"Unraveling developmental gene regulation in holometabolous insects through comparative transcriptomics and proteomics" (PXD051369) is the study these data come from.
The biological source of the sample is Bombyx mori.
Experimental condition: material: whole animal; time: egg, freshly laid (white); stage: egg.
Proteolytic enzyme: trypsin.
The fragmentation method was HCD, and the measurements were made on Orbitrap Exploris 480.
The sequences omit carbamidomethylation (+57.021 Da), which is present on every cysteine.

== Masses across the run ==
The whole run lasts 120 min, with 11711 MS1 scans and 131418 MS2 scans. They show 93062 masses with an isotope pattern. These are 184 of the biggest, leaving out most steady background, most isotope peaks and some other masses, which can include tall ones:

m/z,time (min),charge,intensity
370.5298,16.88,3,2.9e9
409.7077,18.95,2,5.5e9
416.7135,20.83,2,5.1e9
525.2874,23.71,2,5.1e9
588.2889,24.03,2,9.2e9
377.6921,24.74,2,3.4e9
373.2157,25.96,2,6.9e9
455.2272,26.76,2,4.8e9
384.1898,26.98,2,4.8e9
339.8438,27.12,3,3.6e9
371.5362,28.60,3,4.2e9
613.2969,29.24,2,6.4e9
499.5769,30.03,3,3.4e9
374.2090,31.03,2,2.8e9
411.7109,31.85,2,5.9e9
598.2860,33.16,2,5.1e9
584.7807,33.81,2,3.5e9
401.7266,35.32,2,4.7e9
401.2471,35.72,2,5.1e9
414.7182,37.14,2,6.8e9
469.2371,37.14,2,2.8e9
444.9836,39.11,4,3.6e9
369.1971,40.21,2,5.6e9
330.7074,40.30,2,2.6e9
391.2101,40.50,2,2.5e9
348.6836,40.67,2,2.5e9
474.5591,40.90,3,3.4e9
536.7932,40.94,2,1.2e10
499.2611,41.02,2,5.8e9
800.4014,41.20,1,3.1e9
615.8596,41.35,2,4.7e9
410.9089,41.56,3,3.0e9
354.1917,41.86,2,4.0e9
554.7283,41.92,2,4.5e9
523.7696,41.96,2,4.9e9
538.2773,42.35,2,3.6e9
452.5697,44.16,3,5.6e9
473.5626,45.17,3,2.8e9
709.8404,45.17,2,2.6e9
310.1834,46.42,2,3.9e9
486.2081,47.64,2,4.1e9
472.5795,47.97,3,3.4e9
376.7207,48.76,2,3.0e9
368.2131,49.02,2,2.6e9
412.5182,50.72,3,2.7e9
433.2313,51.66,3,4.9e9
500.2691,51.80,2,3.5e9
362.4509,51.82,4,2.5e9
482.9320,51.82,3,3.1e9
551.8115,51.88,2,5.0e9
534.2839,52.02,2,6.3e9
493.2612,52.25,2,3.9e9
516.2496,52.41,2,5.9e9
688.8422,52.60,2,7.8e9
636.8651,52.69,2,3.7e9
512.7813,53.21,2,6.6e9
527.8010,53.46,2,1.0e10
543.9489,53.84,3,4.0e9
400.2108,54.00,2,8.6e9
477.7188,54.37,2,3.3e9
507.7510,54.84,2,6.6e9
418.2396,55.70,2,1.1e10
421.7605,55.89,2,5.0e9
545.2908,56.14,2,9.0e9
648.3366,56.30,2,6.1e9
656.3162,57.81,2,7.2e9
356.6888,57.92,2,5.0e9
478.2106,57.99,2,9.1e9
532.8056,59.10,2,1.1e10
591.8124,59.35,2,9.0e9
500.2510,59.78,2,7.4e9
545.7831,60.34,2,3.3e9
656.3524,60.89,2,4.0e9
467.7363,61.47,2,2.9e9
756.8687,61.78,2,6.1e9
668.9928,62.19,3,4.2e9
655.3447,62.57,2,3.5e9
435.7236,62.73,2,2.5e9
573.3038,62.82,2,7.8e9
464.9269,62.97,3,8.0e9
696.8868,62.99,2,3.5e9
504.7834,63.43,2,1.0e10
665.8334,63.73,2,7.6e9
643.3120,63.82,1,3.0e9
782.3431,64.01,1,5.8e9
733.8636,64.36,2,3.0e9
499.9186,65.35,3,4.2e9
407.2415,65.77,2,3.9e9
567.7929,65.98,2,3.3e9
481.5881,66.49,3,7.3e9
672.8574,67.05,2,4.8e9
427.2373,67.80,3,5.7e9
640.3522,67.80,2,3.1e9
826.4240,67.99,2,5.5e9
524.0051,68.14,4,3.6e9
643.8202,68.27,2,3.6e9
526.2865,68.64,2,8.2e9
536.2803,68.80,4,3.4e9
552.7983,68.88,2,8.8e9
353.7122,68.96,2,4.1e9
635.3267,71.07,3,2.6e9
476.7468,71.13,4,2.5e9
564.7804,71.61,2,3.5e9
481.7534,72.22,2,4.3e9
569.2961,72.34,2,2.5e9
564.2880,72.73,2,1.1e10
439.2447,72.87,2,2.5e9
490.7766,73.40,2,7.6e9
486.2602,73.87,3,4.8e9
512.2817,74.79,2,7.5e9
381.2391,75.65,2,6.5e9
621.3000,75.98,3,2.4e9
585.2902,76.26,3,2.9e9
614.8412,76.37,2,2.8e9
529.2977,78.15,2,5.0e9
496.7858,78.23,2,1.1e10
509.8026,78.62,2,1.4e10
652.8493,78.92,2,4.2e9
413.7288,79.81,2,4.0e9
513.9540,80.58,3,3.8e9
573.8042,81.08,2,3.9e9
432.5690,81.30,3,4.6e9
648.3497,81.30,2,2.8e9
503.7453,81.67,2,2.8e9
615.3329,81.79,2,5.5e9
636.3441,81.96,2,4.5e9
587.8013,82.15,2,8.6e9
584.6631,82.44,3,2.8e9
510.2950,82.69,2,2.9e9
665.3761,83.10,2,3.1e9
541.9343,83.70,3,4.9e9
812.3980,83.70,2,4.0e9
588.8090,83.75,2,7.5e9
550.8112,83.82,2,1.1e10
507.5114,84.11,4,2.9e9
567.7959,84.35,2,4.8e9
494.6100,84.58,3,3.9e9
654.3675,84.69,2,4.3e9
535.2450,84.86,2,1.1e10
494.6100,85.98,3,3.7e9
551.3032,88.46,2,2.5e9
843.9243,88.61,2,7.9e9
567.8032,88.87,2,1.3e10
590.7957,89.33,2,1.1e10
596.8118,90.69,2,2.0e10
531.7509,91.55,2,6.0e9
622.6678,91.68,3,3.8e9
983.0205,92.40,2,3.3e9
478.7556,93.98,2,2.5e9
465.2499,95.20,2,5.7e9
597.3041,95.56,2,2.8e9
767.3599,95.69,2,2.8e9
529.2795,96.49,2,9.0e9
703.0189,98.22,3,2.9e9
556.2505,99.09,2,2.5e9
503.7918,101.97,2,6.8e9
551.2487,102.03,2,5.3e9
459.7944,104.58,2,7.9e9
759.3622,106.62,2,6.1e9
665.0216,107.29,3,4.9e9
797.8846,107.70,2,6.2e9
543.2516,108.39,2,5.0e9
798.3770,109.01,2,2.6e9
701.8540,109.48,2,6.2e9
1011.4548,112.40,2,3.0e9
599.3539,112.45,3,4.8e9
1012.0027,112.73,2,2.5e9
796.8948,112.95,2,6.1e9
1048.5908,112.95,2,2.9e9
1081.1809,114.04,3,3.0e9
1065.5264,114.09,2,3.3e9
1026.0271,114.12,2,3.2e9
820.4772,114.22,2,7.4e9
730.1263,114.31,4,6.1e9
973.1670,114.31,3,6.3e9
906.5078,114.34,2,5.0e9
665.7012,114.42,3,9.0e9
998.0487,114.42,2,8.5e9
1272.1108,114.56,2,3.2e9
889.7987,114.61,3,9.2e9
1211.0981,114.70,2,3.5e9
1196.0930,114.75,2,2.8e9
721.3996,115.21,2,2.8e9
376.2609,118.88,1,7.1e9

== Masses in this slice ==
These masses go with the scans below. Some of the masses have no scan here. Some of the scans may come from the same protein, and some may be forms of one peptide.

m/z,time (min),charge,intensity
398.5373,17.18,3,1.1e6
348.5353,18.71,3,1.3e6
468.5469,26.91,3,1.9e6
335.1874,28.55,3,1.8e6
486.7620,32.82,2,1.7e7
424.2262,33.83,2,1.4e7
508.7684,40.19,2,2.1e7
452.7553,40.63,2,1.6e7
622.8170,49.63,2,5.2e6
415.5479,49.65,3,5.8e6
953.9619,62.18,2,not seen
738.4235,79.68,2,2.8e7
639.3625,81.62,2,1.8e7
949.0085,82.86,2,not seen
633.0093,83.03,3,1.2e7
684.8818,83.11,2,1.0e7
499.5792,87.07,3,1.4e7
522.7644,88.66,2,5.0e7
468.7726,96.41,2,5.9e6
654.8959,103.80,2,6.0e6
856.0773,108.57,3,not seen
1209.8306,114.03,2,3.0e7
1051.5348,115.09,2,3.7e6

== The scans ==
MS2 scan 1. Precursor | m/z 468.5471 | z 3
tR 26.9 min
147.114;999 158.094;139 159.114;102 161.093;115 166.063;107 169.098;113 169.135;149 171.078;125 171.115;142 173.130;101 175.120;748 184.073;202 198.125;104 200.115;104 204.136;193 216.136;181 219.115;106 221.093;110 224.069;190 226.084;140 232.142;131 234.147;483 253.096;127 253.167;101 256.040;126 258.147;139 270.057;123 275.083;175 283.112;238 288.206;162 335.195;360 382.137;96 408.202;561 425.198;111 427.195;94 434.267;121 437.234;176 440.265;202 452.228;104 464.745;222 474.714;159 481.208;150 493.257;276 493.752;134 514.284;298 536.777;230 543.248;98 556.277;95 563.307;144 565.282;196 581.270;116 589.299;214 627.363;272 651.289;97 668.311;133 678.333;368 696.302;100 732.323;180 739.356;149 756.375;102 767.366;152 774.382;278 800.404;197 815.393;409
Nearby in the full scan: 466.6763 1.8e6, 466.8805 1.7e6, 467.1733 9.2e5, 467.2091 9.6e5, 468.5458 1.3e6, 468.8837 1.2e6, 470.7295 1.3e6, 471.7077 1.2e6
Likeliest peptide: NCGSGIHDEVTSK - 99%
Labelled peaks: y1+ 147.114 | y2-H2O+ 216.136 | y2+ 234.147 | int. SGI 258.147 | b2+ 275.083 | y3+ 335.195 | int. HDE 382.137 | y7++ 408.202 | y4+ 434.267 | y8++ 464.745 | int. HDEV 481.208 | y9++ 493.257 | y10++ 536.777 | y11-H2O++ 556.277 | y5+ 563.307 | y11++ 565.282 | y6+ 678.333 | y7+ 815.393

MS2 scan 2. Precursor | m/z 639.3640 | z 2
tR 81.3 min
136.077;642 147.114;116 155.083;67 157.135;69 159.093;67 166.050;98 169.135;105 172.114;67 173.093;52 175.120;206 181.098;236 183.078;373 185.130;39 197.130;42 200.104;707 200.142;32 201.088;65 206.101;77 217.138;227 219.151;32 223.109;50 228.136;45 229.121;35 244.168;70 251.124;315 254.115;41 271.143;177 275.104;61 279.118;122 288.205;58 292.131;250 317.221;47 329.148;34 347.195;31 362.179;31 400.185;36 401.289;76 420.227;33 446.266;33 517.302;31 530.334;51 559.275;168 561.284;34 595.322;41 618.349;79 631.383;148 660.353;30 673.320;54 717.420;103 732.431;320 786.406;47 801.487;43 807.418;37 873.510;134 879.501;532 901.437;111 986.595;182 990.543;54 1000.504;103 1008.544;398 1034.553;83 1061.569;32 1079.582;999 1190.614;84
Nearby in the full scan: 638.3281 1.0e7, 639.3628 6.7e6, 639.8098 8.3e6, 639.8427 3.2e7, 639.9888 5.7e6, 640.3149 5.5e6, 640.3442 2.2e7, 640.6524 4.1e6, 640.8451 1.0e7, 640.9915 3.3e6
Likeliest peptide: YQLGVVTAEGIK - 99%
Labelled peaks: Imm-Y 136.077 | y1+ 147.114 | b2-NH3+ 275.104 | b2+ 292.131 | y3+ 317.221 | y4+ 446.266 | y5+ 517.302 | y6+ 618.349 | y7+ 717.420 | y9+ 873.510 | y10+ 986.595
Probably co-isolated: AQAEFTTEILR (2+, m/z 639.84): y1+ 175.120 | b2+ 200.104 | b3+ 271.143 | y2+ 288.205 | b4+ 400.185 | y3+ 401.289 | y4+ 530.334 | y5+ 631.383 | y6+ 732.431 | y7+ 879.501 | y8+ 1008.544 | y9+ 1079.582

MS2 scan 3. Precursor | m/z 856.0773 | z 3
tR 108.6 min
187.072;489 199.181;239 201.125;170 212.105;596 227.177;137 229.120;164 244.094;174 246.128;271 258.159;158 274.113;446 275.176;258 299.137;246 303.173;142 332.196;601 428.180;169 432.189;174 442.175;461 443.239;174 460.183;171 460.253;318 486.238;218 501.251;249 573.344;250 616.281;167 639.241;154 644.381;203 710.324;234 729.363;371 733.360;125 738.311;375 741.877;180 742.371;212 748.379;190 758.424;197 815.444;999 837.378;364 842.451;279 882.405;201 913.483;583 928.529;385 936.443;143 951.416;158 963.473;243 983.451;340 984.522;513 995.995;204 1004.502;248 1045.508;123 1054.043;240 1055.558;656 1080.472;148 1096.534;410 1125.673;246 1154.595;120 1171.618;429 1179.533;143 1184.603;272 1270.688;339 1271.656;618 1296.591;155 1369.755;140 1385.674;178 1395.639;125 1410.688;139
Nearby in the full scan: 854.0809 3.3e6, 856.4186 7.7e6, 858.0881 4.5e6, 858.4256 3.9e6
Likeliest peptide: DASWVEQEDHVVNELGNALQGQK - 90%
Labelled peaks: b2+ 187.072 | y2+ 275.176 | y3+ 332.196 | b4-H2O+ 442.175 | b4+ 460.183 | y4+ 460.253 | y5+ 573.344 | y6+ 644.381 | y7+ 758.424 | y8+ 815.444 | y9+ 928.529 | y18-NH3++ 995.995 | y18++ 1004.502 | y19-NH3++ 1045.508 | y19++ 1054.043 | y11-NH3+ 1154.595 | y11+ 1171.618 | y12+ 1270.688 | y13+ 1369.755 | b12+ 1395.639

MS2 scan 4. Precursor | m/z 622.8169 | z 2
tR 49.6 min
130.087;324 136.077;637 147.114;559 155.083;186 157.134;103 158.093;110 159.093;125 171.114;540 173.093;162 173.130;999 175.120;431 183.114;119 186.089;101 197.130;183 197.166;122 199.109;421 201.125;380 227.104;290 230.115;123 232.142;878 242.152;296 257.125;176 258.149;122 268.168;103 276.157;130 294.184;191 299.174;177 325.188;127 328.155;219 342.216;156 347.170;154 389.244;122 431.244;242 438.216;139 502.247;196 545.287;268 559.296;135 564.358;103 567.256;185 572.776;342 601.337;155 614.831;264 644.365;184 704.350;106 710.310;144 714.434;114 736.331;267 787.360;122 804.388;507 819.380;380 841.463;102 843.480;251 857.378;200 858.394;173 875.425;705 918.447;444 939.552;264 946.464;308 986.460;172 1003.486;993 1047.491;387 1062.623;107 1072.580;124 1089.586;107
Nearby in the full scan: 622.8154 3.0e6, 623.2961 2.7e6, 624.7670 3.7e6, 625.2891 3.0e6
Likeliest peptide: GALGAACVNHFK - 99%
Labelled peaks: y1-NH3+ 130.087 | y1+ 147.114 | b3+ 242.152 | y2+ 294.184 | b4+ 299.174 | y3+ 431.244 | y7++ 438.216 | y9++ 502.247 | y4+ 545.287 | y6-NH3+ 787.360 | y6+ 804.388 | y7-NH3+ 858.394 | y7+ 875.425 | y8+ 946.464 | y9-NH3+ 986.460 | y9+ 1003.486

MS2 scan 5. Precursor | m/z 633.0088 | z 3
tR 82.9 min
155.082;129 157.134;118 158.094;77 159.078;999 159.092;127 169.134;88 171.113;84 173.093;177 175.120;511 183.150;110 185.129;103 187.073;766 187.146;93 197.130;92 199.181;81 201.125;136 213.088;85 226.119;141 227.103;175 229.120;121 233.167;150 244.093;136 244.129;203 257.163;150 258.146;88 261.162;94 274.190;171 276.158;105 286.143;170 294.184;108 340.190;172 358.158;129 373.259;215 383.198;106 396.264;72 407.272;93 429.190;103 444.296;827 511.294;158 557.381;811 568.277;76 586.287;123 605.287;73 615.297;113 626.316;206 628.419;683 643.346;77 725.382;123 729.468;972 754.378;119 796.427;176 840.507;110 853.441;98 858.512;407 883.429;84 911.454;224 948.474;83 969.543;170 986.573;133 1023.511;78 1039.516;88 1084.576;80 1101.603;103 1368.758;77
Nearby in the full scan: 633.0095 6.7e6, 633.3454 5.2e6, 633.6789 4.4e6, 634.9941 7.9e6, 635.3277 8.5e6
Likeliest peptide: DAVDKGPLDQETAIAVVR - 99%
Labelled peaks: int. GP 155.082 | int. AI-CO 157.134 | y1-NH3+ 158.094 | a2+ 159.078 | int. AV 171.113 | int. TA 173.093 | y1+ 175.120 | int. AI 185.129 | b2+ 187.073 | int. LD-CO 201.125 | int. LD 229.120 | int. DQ 244.093 | int. DK 244.129 | y2-NH3+ 257.163 | a3+ 258.146 | y2+ 274.190 | b3+ 286.143 | y3+ 373.259 | int. GPLD 383.198 | int. KGPL 396.264 | y4+ 444.296 | y5+ 557.381 | b6-H2O+ 568.277 | b6+ 586.287 | y6+ 628.419 | y7+ 729.468 | b15-NH3++ 754.378 | b8+ 796.427 | y8-H2O+ 840.507 | b17-NH3++ 853.441 | y8+ 858.512 | b9+ 911.454 | y9-NH3+ 969.543 | y9+ 986.573 | b10+ 1039.516 | y10-NH3+ 1084.576 | y10+ 1101.603 | y13+ 1368.758

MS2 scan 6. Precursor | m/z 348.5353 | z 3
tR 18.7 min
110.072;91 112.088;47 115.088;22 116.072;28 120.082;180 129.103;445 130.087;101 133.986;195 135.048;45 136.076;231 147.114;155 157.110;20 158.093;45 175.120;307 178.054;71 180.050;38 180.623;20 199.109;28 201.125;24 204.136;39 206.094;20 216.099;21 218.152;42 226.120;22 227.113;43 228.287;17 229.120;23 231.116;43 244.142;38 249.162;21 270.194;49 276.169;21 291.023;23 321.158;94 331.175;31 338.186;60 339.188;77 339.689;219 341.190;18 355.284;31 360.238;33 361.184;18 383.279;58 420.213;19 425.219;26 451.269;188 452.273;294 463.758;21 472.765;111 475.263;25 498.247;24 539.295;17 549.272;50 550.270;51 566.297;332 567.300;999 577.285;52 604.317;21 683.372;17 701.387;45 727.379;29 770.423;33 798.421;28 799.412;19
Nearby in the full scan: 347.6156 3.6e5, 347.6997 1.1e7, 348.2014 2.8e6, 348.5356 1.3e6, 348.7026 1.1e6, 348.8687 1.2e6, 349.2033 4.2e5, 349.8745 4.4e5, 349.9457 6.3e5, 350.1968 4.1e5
Likeliest peptide: VSRPPTSTAK - 90%
Labelled peaks: Imm-R-NH3 112.088 | y1-H2O+ 129.103 | y1-NH3+ 130.087 | y1+ 147.114 | y2-NH3+ 201.125 | y2+ 218.152 | y9-H2O++ 463.758 | y9++ 472.765 | y7-H2O+ 683.372 | y7+ 701.387

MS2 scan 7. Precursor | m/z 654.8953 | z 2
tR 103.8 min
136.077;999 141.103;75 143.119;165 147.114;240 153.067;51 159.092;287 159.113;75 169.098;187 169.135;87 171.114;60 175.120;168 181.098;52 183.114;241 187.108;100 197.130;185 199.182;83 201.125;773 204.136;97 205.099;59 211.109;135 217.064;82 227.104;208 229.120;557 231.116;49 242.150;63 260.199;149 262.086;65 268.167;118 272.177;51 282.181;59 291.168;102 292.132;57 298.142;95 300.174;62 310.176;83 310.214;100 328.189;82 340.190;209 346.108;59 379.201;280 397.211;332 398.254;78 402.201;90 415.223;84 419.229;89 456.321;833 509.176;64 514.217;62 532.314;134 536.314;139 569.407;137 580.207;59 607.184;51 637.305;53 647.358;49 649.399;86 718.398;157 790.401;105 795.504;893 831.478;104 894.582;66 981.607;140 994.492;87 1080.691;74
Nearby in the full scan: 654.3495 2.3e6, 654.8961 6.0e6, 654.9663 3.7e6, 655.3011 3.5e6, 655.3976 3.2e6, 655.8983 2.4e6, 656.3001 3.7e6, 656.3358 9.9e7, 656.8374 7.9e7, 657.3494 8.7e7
Likeliest peptide: EVVSVPEIPVIK - 99%
Labelled peaks: y1+ 147.114 | int. VS-CO 159.113 | int. VS-H2O 169.098 | int. VP-CO 169.135 | int. VS 187.108 | int. VP 197.130 | a2+ 201.125 | b2-H2O+ 211.109 | int. PE 227.104 | b2+ 229.120 | y2+ 260.199 | b3-H2O+ 310.176 | int. IPV 310.214 | b3+ 328.189 | int. PEI 340.190 | b4-H2O+ 397.211 | y7++ 398.254 | b4+ 415.223 | y4+ 456.321 | int. PEIPV 536.314 | y5+ 569.407 | int. PEIPVI 649.399 | y7+ 795.504 | y9+ 981.607

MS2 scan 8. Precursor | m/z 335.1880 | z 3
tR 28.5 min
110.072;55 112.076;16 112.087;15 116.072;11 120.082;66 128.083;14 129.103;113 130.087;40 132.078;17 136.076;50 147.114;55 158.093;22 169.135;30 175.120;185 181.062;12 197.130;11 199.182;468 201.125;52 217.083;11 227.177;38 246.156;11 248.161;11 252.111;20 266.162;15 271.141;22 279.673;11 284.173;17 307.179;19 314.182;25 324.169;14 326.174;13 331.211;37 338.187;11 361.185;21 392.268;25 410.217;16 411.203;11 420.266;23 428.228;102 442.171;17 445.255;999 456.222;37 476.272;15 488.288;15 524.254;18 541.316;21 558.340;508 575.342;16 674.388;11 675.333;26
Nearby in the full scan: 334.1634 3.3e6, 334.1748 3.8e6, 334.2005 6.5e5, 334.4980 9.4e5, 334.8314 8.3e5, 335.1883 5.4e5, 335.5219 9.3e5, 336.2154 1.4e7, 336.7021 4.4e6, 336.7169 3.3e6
Likeliest peptide: LTDEEIKR - 55% / none of these - 45%
Labelled peaks: Imm-R-NH3 112.087 | y1-NH3+ 158.093 | y1+ 175.120 | b2-H2O+ 197.130 | y5+ 674.388

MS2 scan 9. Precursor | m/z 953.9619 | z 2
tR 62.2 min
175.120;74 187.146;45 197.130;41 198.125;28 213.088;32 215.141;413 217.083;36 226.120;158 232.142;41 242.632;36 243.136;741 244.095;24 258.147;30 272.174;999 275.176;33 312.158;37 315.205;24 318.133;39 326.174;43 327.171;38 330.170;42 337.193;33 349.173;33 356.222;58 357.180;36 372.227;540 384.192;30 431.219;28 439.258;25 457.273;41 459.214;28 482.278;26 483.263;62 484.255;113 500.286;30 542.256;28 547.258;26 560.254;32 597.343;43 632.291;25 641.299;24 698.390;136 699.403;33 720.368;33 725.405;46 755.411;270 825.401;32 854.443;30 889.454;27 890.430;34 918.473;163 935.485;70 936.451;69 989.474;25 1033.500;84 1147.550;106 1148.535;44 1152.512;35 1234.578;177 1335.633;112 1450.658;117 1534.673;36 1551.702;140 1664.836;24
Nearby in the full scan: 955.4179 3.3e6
Likeliest peptide: LEITDTSNDYGPTQPQK - 99%
Labelled peaks: int. QP-CO 198.125 | a2+ 215.141 | int. TD 217.083 | int. QP 226.120 | b2+ 243.136 | y2-NH3+ 258.147 | y2+ 275.176 | int. ITD-H2O 312.158 | int. TDT 318.133 | int. PTQ 327.171 | int. ITD 330.170 | b3+ 356.222 | y3+ 372.227 | int. GPTQ 384.192 | int. ITDT 431.219 | b4-H2O+ 439.258 | b4+ 457.273 | int. EITD 459.214 | y4-H2O+ 482.278 | y4-NH3+ 483.263 | y4+ 500.286 | y6+ 698.390 | y7+ 755.411 | y8+ 918.473 | y9+ 1033.500 | y10+ 1147.550 | b10+ 1152.512 | y11+ 1234.578 | y12+ 1335.633 | y13+ 1450.658 | y14-NH3+ 1534.673 | y14+ 1551.702

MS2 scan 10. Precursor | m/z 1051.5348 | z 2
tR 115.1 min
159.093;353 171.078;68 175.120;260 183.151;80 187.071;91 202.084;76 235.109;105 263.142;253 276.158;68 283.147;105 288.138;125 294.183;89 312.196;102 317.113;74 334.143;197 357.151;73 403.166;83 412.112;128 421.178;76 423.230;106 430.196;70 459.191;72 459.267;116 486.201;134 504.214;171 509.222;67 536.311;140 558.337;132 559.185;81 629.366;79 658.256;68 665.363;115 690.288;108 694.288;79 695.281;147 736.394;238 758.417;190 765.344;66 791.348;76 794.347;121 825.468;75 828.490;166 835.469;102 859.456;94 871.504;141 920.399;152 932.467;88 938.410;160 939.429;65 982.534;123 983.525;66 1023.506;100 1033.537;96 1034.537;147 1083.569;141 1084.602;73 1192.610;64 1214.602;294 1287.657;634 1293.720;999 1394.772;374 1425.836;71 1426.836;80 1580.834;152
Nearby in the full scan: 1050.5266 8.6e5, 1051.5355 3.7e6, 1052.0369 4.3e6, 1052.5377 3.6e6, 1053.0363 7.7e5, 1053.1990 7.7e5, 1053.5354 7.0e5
Likeliest peptide: ADFSTWTPLTFVAELFEK - 99%
Labelled peaks: Imm-W 159.093 | b2+ 187.071 | int. FS 235.109 | y2+ 276.158 | int. TW 288.138 | int. TPL-H2O 294.183 | int. TPL 312.196 | b3+ 334.143 | b4-H2O+ 403.166 | b4+ 421.178 | y3+ 423.230 | int. PLTF 459.267 | b5-H2O+ 504.214 | y4+ 536.311 | int. PLTFV 558.337 | y5+ 665.363 | b6-H2O+ 690.288 | y6+ 736.394 | b7-H2O+ 791.348 | y7+ 835.469 | y8+ 982.534 | y9+ 1083.569 | y11+ 1293.720 | y12+ 1394.772 | y13+ 1580.834

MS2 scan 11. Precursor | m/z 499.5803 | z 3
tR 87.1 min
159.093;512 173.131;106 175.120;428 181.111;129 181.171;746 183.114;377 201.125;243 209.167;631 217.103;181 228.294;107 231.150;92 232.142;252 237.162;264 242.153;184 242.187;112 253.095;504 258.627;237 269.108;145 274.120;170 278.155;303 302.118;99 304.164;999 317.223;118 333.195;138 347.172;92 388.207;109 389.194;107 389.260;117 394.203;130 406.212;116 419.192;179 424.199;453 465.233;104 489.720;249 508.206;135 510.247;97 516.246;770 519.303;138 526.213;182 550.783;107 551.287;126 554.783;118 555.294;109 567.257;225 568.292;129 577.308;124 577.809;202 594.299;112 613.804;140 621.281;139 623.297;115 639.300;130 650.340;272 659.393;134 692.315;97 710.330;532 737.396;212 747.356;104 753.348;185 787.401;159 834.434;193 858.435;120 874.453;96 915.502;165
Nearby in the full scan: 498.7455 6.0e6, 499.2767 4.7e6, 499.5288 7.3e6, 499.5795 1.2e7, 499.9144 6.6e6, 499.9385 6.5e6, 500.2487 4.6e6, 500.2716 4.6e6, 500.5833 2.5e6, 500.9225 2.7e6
Likeliest peptide: HDWSLAHMIQMK - 99%
Labelled peaks: Imm-W 159.093 | b2+ 253.095 | y2+ 278.155 | y3-H2O+ 388.207 | y6++ 394.203 | y3+ 406.212 | b7++ 424.199 | b8++ 489.720 | y4+ 519.303 | b4+ 526.213 | b5-H2O+ 621.281 | b5+ 639.300 | y5+ 650.340 | b6-H2O+ 692.315 | b6+ 710.330 | y6+ 787.401 | y7+ 858.435

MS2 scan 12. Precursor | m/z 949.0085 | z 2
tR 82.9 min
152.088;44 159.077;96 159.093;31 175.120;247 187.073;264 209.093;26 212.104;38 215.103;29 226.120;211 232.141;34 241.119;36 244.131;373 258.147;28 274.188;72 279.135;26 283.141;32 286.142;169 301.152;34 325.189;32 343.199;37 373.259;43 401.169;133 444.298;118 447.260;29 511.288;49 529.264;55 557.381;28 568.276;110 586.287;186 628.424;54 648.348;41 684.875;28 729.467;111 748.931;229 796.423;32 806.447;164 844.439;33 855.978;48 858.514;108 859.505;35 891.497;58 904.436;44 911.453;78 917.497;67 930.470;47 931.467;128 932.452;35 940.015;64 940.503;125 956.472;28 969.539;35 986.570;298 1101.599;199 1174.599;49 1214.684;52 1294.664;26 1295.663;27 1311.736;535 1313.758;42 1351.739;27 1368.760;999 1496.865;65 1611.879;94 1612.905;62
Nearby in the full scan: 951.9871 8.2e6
Same neutral mass as scan 5, at another charge and at about the same time. Shared peaks include that scan's y4+, y5+, y6+, y7+, y8+, y9+, y10+ and y13+.
Likeliest peptide: DAVDKGPLDQETAIAVVR - 99%
Labelled peaks: a2+ 159.077 | y1+ 175.120 | b2+ 187.073 | int. VD 215.103 | int. DK 244.131 | a3+ 258.147 | y2+ 274.188 | b3+ 286.142 | int. DKG 301.152 | int. VDK 343.199 | y3+ 373.259 | b4+ 401.169 | y4+ 444.298 | b5+ 529.264 | y5+ 557.381 | b6-H2O+ 568.276 | b6+ 586.287 | y6+ 628.424 | y7+ 729.467 | y14++ 748.931 | b8+ 796.423 | y15++ 806.447 | y16++ 855.978 | y8+ 858.514 | y17++ 891.497 | b9+ 911.453 | precursor-H2O++ 940.015 | precursor-NH3++ 940.503 | y9-NH3+ 969.539 | y9+ 986.570 | y10+ 1101.599 | y11+ 1214.684 | y12+ 1311.736 | y13-NH3+ 1351.739 | y13+ 1368.760 | y14+ 1496.865 | y15+ 1611.879

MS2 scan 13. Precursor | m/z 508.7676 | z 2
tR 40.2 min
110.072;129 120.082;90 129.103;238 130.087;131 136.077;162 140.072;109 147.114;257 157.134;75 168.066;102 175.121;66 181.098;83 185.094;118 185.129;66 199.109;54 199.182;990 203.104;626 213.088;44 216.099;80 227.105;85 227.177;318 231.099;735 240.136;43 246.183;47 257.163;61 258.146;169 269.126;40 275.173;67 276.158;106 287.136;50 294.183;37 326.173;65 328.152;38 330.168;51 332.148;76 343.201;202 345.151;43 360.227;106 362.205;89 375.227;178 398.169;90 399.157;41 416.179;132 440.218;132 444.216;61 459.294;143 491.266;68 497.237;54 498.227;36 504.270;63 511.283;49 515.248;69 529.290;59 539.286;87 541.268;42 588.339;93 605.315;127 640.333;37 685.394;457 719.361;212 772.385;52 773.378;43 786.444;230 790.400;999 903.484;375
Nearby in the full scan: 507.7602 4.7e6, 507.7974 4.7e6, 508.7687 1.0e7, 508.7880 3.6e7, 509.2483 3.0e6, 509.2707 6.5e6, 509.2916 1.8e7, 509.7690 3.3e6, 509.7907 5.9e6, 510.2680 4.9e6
Likeliest peptide: TETPEVNVK - 99%
Labelled peaks: y1-H2O+ 129.103 | y1-NH3+ 130.087 | y1+ 147.114 | a2+ 203.104 | b2-H2O+ 213.088 | b2+ 231.099 | y2+ 246.183 | int. PEV 326.173 | int. ETP 328.152 | b3+ 332.148 | y6++ 343.201 | y3+ 360.227 | int. PEVN 440.218 | y4+ 459.294 | int. PEVNV 539.286 | y5+ 588.339 | y6+ 685.394 | y7+ 786.444

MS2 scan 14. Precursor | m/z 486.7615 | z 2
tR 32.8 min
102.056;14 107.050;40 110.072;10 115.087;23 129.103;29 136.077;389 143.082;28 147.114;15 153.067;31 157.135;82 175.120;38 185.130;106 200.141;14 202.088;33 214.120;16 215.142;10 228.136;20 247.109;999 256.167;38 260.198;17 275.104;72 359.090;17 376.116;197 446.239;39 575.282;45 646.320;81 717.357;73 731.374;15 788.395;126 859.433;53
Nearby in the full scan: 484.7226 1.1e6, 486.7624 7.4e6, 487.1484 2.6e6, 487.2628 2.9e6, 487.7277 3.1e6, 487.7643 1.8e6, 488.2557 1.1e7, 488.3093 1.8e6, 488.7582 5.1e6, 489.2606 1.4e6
Likeliest peptide: LAAAAEAAER - 99%
Labelled peaks: Imm-E 102.056 | a2+ 157.135 | y1+ 175.120 | b2+ 185.130 | int. AAA 214.120 | b3+ 256.167 | y4+ 446.239 | y5+ 575.282 | y6+ 646.320 | y7+ 717.357 | y8+ 788.395 | y9+ 859.433

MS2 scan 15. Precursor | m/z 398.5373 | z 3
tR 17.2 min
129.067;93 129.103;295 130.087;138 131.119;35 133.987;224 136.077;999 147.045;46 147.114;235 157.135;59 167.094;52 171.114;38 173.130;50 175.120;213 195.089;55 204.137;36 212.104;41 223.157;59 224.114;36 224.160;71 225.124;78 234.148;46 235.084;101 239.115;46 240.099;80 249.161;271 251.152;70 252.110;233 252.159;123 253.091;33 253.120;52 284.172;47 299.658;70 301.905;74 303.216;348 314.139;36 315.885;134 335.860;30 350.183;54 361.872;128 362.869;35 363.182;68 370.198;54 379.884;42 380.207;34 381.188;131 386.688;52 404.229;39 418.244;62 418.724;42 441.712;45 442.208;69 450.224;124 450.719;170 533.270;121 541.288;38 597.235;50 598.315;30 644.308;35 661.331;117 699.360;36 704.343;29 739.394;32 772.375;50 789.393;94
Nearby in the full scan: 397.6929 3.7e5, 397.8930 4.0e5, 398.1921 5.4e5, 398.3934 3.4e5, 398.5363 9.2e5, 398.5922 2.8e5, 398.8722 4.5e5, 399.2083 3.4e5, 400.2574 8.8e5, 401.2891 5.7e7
Likeliest peptide: YIQQQDDKR - 99%
Labelled peaks: Imm-Y 136.077 | y1+ 175.120 | a2+ 249.161 | y2+ 303.216 | y6-NH3++ 386.688 | y3+ 418.244 | y7-H2O++ 450.224 | y7-NH3++ 450.719 | b4+ 533.270 | b5-NH3+ 644.308 | b5+ 661.331 | y6-NH3+ 772.375 | y6+ 789.393

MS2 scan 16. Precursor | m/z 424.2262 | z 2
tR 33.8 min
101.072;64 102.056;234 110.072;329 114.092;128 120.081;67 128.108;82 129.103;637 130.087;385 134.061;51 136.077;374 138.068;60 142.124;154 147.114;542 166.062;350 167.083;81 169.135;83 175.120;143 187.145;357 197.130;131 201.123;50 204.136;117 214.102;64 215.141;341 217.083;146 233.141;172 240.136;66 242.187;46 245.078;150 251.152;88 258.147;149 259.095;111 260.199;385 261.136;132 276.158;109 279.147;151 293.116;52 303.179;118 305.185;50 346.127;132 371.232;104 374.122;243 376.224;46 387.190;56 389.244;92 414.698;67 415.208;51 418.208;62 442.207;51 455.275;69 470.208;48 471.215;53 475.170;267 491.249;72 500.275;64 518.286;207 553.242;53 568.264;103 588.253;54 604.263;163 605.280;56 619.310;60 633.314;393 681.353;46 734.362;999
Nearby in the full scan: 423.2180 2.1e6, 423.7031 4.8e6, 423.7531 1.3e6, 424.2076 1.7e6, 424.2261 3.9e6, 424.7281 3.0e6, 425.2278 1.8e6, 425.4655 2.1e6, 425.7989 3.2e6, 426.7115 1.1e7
Likeliest peptide: ITDEELK - 90% / LTDEEIK - 5%
Labelled peaks (first sequence): Imm-E 102.056 | y1-H2O+ 129.103 | y1-NH3+ 130.087 | y1+ 147.114 | a2+ 187.145 | b2-H2O+ 197.130 | b2+ 215.141 | y2-H2O+ 242.187 | y2+ 260.199 | int. TDE 346.127 | y3-H2O+ 371.232 | int. DEE 374.122 | y3+ 389.244 | int. TDEE 475.170 | y4-H2O+ 500.275 | y4+ 518.286 | b5+ 588.253 | y5+ 633.314 | y6+ 734.362

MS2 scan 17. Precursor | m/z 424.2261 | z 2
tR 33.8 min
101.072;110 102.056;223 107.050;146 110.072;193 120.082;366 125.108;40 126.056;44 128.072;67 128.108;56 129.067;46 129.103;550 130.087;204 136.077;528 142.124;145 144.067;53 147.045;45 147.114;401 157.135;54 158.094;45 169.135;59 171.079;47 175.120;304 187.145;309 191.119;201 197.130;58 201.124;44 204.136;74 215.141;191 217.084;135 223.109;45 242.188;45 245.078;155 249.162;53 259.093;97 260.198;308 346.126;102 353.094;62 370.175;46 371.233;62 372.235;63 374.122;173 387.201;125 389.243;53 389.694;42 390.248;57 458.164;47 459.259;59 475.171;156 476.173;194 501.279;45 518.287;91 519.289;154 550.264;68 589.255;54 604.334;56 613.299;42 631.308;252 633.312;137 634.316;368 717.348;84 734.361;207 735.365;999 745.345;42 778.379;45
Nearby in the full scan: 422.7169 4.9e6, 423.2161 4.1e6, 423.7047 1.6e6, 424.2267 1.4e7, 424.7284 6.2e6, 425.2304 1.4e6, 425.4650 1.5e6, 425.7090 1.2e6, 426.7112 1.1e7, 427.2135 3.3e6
The same precursor as scan 16 and at about the same time. Recurring here: scan 16's b2+, y1+, y2+, y3+, y4+, y5+ and y6+.
Likeliest peptide: ITDEELK - 90% / LTDEEIK - 5%
Labelled peaks (first sequence): Imm-E 102.056 | y1-H2O+ 129.103 | y1-NH3+ 130.087 | y1+ 147.114 | a2+ 187.145 | b2-H2O+ 197.130 | b2+ 215.141 | y2-H2O+ 242.188 | y2+ 260.198 | int. TDE 346.126 | y3-H2O+ 371.233 | int. DEE 374.122 | y3+ 389.243 | int. TDEE 475.171 | y4+ 518.287 | y5+ 633.312 | y6+ 734.361

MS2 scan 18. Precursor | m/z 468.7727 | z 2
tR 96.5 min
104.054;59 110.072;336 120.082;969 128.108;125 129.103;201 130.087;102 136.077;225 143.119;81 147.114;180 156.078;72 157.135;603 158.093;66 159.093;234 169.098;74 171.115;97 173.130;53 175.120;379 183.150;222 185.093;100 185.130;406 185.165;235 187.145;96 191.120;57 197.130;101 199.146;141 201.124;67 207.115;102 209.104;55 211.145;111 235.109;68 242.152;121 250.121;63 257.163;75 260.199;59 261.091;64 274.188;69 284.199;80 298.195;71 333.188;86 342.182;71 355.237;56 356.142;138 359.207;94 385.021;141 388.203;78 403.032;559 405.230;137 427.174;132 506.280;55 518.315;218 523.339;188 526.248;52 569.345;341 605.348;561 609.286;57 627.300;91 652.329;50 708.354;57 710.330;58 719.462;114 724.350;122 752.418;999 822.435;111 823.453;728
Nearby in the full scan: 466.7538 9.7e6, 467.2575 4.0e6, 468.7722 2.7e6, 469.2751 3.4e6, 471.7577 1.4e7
Likeliest peptide: IAFSLMVR - 99%
Labelled peaks: Imm-M 104.054 | Imm-F 120.082 | a2+ 157.135 | y1-NH3+ 158.093 | int. SL-CO 173.130 | y1+ 175.120 | b2+ 185.130 | int. SL 201.124 | int. FS-CO 207.115 | int. FS 235.109 | y2-NH3+ 257.163 | y2+ 274.188 | y3-NH3+ 388.203 | y3+ 405.230 | y4+ 518.315 | y5+ 605.348 | y6+ 752.418 | y7+ 823.453

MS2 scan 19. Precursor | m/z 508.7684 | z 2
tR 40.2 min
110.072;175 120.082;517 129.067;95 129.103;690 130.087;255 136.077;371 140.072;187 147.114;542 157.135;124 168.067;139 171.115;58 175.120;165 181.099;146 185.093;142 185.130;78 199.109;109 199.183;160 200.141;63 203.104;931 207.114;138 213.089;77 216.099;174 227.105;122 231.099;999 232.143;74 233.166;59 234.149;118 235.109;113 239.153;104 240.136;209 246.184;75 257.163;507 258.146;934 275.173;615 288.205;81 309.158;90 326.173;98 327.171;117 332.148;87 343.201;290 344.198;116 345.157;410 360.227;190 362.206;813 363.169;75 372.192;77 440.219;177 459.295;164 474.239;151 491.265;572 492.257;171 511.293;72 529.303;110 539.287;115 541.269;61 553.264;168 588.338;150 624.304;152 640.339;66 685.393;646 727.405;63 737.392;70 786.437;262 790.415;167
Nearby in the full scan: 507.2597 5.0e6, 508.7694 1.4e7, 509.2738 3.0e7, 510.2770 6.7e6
The same precursor as scan 13 and at about the same time. The peaks in common include that scan's y1+, y2+, y3+, y4+, y5+, y6+, y6++ and y7+.
Likeliest peptide: TETPEVNVK - 99%
Labelled peaks: y1-H2O+ 129.103 | y1-NH3+ 130.087 | y1+ 147.114 | a2+ 203.104 | b2-H2O+ 213.089 | b2+ 231.099 | y2+ 246.184 | int. PEV 326.173 | b3+ 332.148 | y6++ 343.201 | y3+ 360.227 | int. PEVN 440.219 | y4+ 459.295 | int. PEVNV 539.287 | y5+ 588.338 | y6+ 685.393 | y7+ 786.437

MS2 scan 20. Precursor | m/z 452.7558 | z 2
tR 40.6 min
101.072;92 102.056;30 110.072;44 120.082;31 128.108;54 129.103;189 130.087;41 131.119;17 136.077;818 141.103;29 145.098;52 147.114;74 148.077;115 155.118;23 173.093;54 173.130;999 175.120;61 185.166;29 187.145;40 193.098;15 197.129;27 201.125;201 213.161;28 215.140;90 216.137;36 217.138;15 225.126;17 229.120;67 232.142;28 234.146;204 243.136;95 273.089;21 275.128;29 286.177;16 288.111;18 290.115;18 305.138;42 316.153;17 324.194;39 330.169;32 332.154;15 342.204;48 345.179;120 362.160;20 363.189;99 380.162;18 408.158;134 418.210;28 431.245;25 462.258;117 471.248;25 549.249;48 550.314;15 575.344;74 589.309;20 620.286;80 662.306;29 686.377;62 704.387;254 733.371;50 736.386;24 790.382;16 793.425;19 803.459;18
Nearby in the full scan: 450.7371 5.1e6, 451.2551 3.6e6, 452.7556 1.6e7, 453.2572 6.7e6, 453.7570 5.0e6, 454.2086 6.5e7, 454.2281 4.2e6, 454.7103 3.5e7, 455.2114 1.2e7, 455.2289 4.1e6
Likeliest peptide: TVEIVESK - 99%
Labelled peaks: Imm-E 102.056 | y1-H2O+ 129.103 | y1-NH3+ 130.087 | y1+ 147.114 | a2+ 173.130 | int. IV-CO 185.166 | b2+ 201.125 | int. IV 213.161 | int. EI-CO 215.140 | y2-H2O+ 216.137 | int. EI-H2O 225.126 | int. VE 229.120 | y2+ 234.146 | int. EI 243.136 | int. VES 316.153 | int. VEI-H2O 324.194 | b3+ 330.169 | int. VEI 342.204 | y3-H2O+ 345.179 | y3+ 363.189 | y4+ 462.258 | int. EIVE 471.248 | y5+ 575.344 | y6-H2O+ 686.377 | y6+ 704.387 | y7+ 803.459

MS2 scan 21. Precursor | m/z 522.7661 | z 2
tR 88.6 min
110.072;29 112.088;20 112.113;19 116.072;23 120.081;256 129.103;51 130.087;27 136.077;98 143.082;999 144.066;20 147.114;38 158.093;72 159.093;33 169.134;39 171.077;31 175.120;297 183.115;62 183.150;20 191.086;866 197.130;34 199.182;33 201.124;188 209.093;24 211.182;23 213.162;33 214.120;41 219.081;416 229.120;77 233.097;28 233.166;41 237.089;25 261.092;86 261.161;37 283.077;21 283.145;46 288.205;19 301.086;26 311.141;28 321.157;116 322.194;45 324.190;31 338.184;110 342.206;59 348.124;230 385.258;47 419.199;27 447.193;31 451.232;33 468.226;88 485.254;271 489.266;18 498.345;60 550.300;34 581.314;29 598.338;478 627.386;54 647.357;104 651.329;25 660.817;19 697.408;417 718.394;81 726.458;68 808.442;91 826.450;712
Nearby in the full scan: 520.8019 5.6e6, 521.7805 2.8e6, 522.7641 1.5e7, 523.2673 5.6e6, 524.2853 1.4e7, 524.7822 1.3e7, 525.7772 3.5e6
Likeliest peptide: SMEVLFYR - 99%
Labelled peaks: Imm-R-NH3 112.088 | Imm-F 120.081 | Imm-Y 136.077 | y1-NH3+ 158.093 | y1+ 175.120 | a2+ 191.086 | int. EV-CO 201.124 | int. VL 213.162 | b2+ 219.081 | int. EV 229.120 | int. ME-CO 233.097 | int. LF-CO 233.166 | int. ME 261.092 | int. LF 261.161 | int. FY-CO 283.145 | int. FY 311.141 | y2-NH3+ 321.157 | y2+ 338.184 | int. EVL 342.206 | b3+ 348.124 | a4+ 419.199 | b4+ 447.193 | y3-NH3+ 468.226 | y3+ 485.254 | y4-NH3+ 581.314 | y4+ 598.338 | y5+ 697.408 | y6-H2O+ 808.442 | y6+ 826.450

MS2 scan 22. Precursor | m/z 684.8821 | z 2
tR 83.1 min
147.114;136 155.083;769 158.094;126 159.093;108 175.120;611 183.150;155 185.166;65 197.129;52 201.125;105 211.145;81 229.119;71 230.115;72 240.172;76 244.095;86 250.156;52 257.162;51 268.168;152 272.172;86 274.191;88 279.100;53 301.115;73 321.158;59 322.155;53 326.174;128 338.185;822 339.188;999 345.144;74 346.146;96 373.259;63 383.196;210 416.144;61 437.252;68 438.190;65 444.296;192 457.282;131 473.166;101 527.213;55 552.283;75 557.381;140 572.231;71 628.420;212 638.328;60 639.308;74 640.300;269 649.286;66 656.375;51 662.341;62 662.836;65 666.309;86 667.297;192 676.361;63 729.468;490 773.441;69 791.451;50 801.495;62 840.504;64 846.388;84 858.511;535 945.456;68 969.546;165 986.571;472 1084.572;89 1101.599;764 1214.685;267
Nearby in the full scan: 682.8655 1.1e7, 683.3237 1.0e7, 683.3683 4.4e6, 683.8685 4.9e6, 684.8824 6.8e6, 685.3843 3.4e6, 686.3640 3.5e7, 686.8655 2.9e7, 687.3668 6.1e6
Compared with scan 12, this peptide measures about 528.25 Da lighter. Recurring here: scan 12's y4+, y5+, y6+, y7+, y8+, y9+, y10+ and y11+. Moved by the same mass: that scan's b8+ to 268.168 (b3+ here), b9+ to 383.196 (b4+ here).
Likeliest peptide: GPLDQETAIAVVR - 99%
Labelled peaks: b2+ 155.083 | y1-NH3+ 158.094 | y1+ 175.120 | int. PL-CO 183.150 | int. LD-CO 201.125 | int. PL 211.145 | int. LD 229.119 | a3+ 240.172 | int. DQ 244.095 | b3-H2O+ 250.156 | y2-NH3+ 257.162 | b3+ 268.168 | y2+ 274.191 | int. PLD 326.174 | y3+ 373.259 | b4+ 383.196 | y4+ 444.296 | y5+ 557.381 | y6+ 628.420 | b6+ 640.300 | y12++ 656.375 | y7+ 729.468 | y8-H2O+ 840.504 | y8+ 858.511 | y9-NH3+ 969.546 | y9+ 986.571 | y10-NH3+ 1084.572 | y10+ 1101.599 | y11+ 1214.685

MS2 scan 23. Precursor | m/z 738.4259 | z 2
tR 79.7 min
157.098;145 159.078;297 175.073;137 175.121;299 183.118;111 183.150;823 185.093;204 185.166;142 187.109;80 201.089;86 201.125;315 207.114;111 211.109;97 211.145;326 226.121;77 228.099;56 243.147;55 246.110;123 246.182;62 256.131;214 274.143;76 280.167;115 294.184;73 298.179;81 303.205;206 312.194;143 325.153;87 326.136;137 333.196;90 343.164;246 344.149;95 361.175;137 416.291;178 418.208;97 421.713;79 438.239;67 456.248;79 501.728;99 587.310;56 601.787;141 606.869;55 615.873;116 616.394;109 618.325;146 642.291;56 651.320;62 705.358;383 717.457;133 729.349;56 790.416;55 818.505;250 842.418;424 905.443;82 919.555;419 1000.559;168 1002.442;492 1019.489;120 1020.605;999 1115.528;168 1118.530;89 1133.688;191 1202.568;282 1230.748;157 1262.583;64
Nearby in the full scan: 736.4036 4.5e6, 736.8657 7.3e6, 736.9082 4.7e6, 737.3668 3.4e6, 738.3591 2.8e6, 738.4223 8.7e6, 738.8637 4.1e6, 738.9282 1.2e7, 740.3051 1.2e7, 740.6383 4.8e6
Likeliest peptide: SASPITTTTTVIGVK - 99%
Labelled peaks: b2+ 159.078 | b3-H2O+ 228.099 | b3+ 246.110 | y2+ 246.182 | int. ASP 256.131 | int. SPI-H2O 280.167 | int. PIT-H2O 294.184 | int. SPI 298.179 | y3+ 303.205 | int. PIT 312.194 | b4-H2O+ 325.153 | b4+ 343.164 | y4+ 416.291 | b5-H2O+ 438.239 | b5+ 456.248 | y12-H2O++ 606.869 | y12++ 615.873 | y7+ 717.457 | y8+ 818.505 | y9+ 919.555 | y10+ 1020.605 | y11+ 1133.688 | y12+ 1230.748

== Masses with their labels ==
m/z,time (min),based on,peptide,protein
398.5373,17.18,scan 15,YIQQQDDKR,Hepatocyte growth factor-regulated tyrosine kinase substrate (A0A8R2HTY3)
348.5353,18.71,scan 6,VSRPPTSTAK,Hepatocyte growth factor-regulated tyrosine kinase substrate (A0A8R2HTY3)
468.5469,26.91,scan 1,NCGSGIHDEVTSK,Hepatocyte growth factor-regulated tyrosine kinase substrate (A0A8R2HTY3)
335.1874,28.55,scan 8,LTDEEIKR (uncertain),"a variant or close relative of Proteasome subunit beta (A0A8R2ALR6), if the peptide is right"
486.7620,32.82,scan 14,LAAAAEAAER,Hepatocyte growth factor-regulated tyrosine kinase substrate (A0A8R2HTY3)
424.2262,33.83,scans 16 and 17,ITDEELK,Proteasome subunit beta (A0A8R2ALR6)
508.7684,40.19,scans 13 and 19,TETPEVNVK,Uncharacterized protein (A0A8R2QW25)
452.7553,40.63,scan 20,TVEIVESK,Uncharacterized protein (A0A8R2QW25)
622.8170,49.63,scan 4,GALGAACVNHFK,Dihydropteridine reductase (A0A8R2M6A5)
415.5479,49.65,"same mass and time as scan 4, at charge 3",GALGAACVNHFK,Dihydropteridine reductase (A0A8R2M6A5)
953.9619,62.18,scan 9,LEITDTSNDYGPTQPQK,Hepatocyte growth factor-regulated tyrosine kinase substrate (A0A8R2HTY3)
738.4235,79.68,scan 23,SASPITTTTTVIGVK,Proteasome subunit beta (A0A8R2ALR6)
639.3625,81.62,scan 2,YQLGVVTAEGIK,Proteasome subunit beta (A0A8R2ALR6)
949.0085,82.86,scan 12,DAVDKGPLDQETAIAVVR,Proteasome subunit beta (A0A8R2ALR6)
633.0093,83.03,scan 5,DAVDKGPLDQETAIAVVR,Proteasome subunit beta (A0A8R2ALR6)
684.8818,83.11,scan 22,GPLDQETAIAVVR,Proteasome subunit beta (A0A8R2ALR6)
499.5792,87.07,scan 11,HDWSLAHMIQMK,Proteasome subunit beta (A0A8R2ALR6)
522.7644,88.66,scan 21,SMEVLFYR,Proteasome subunit beta (A0A8R2ALR6)
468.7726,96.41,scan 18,IAFSLMVR,Hepatocyte growth factor-regulated tyrosine kinase substrate (A0A8R2HTY3)
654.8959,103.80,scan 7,EVVSVPEIPVIK,Uncharacterized protein (A0A8R2QW25)
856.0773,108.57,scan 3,DASWVEQEDHVVNELGNALQGQK,Dihydropteridine reductase (A0A8R2M6A5)
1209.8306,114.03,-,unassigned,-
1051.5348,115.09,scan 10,ADFSTWTPLTFVAELFEK,Dihydropteridine reductase (A0A8R2M6A5)

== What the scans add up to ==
- Scans 1, 6, 9, 14, 15 and 18: 6 peptides of Hepatocyte growth factor-regulated tyrosine kinase substrate (A0A8R2HTY3). These scans cover residues 73-85, 170-177, 218-244, 425-433 and 464-473 of its 954 residues.
- Scans 2, 5, 11, 12, 16, 17, 21, 22 and 23: 7 peptides of Proteasome subunit beta (A0A8R2ALR6). These scans cover residues 47-61, 198-215, 217-224 and 232-262 of its 262 residues. Scan 8 may belong here too.
- Scans 3, 4 and 10: 3 peptides of Dihydropteridine reductase (101742526, A0A8R2M6A5). These scans cover residues 13-24, 50-72 and 189-206 of its 234 residues.
- Scans 7, 13, 19 and 20: 3 peptides of Uncharacterized protein (A0A8R2QW25). These scans cover residues 254-270 and 279-290 of its 678 residues.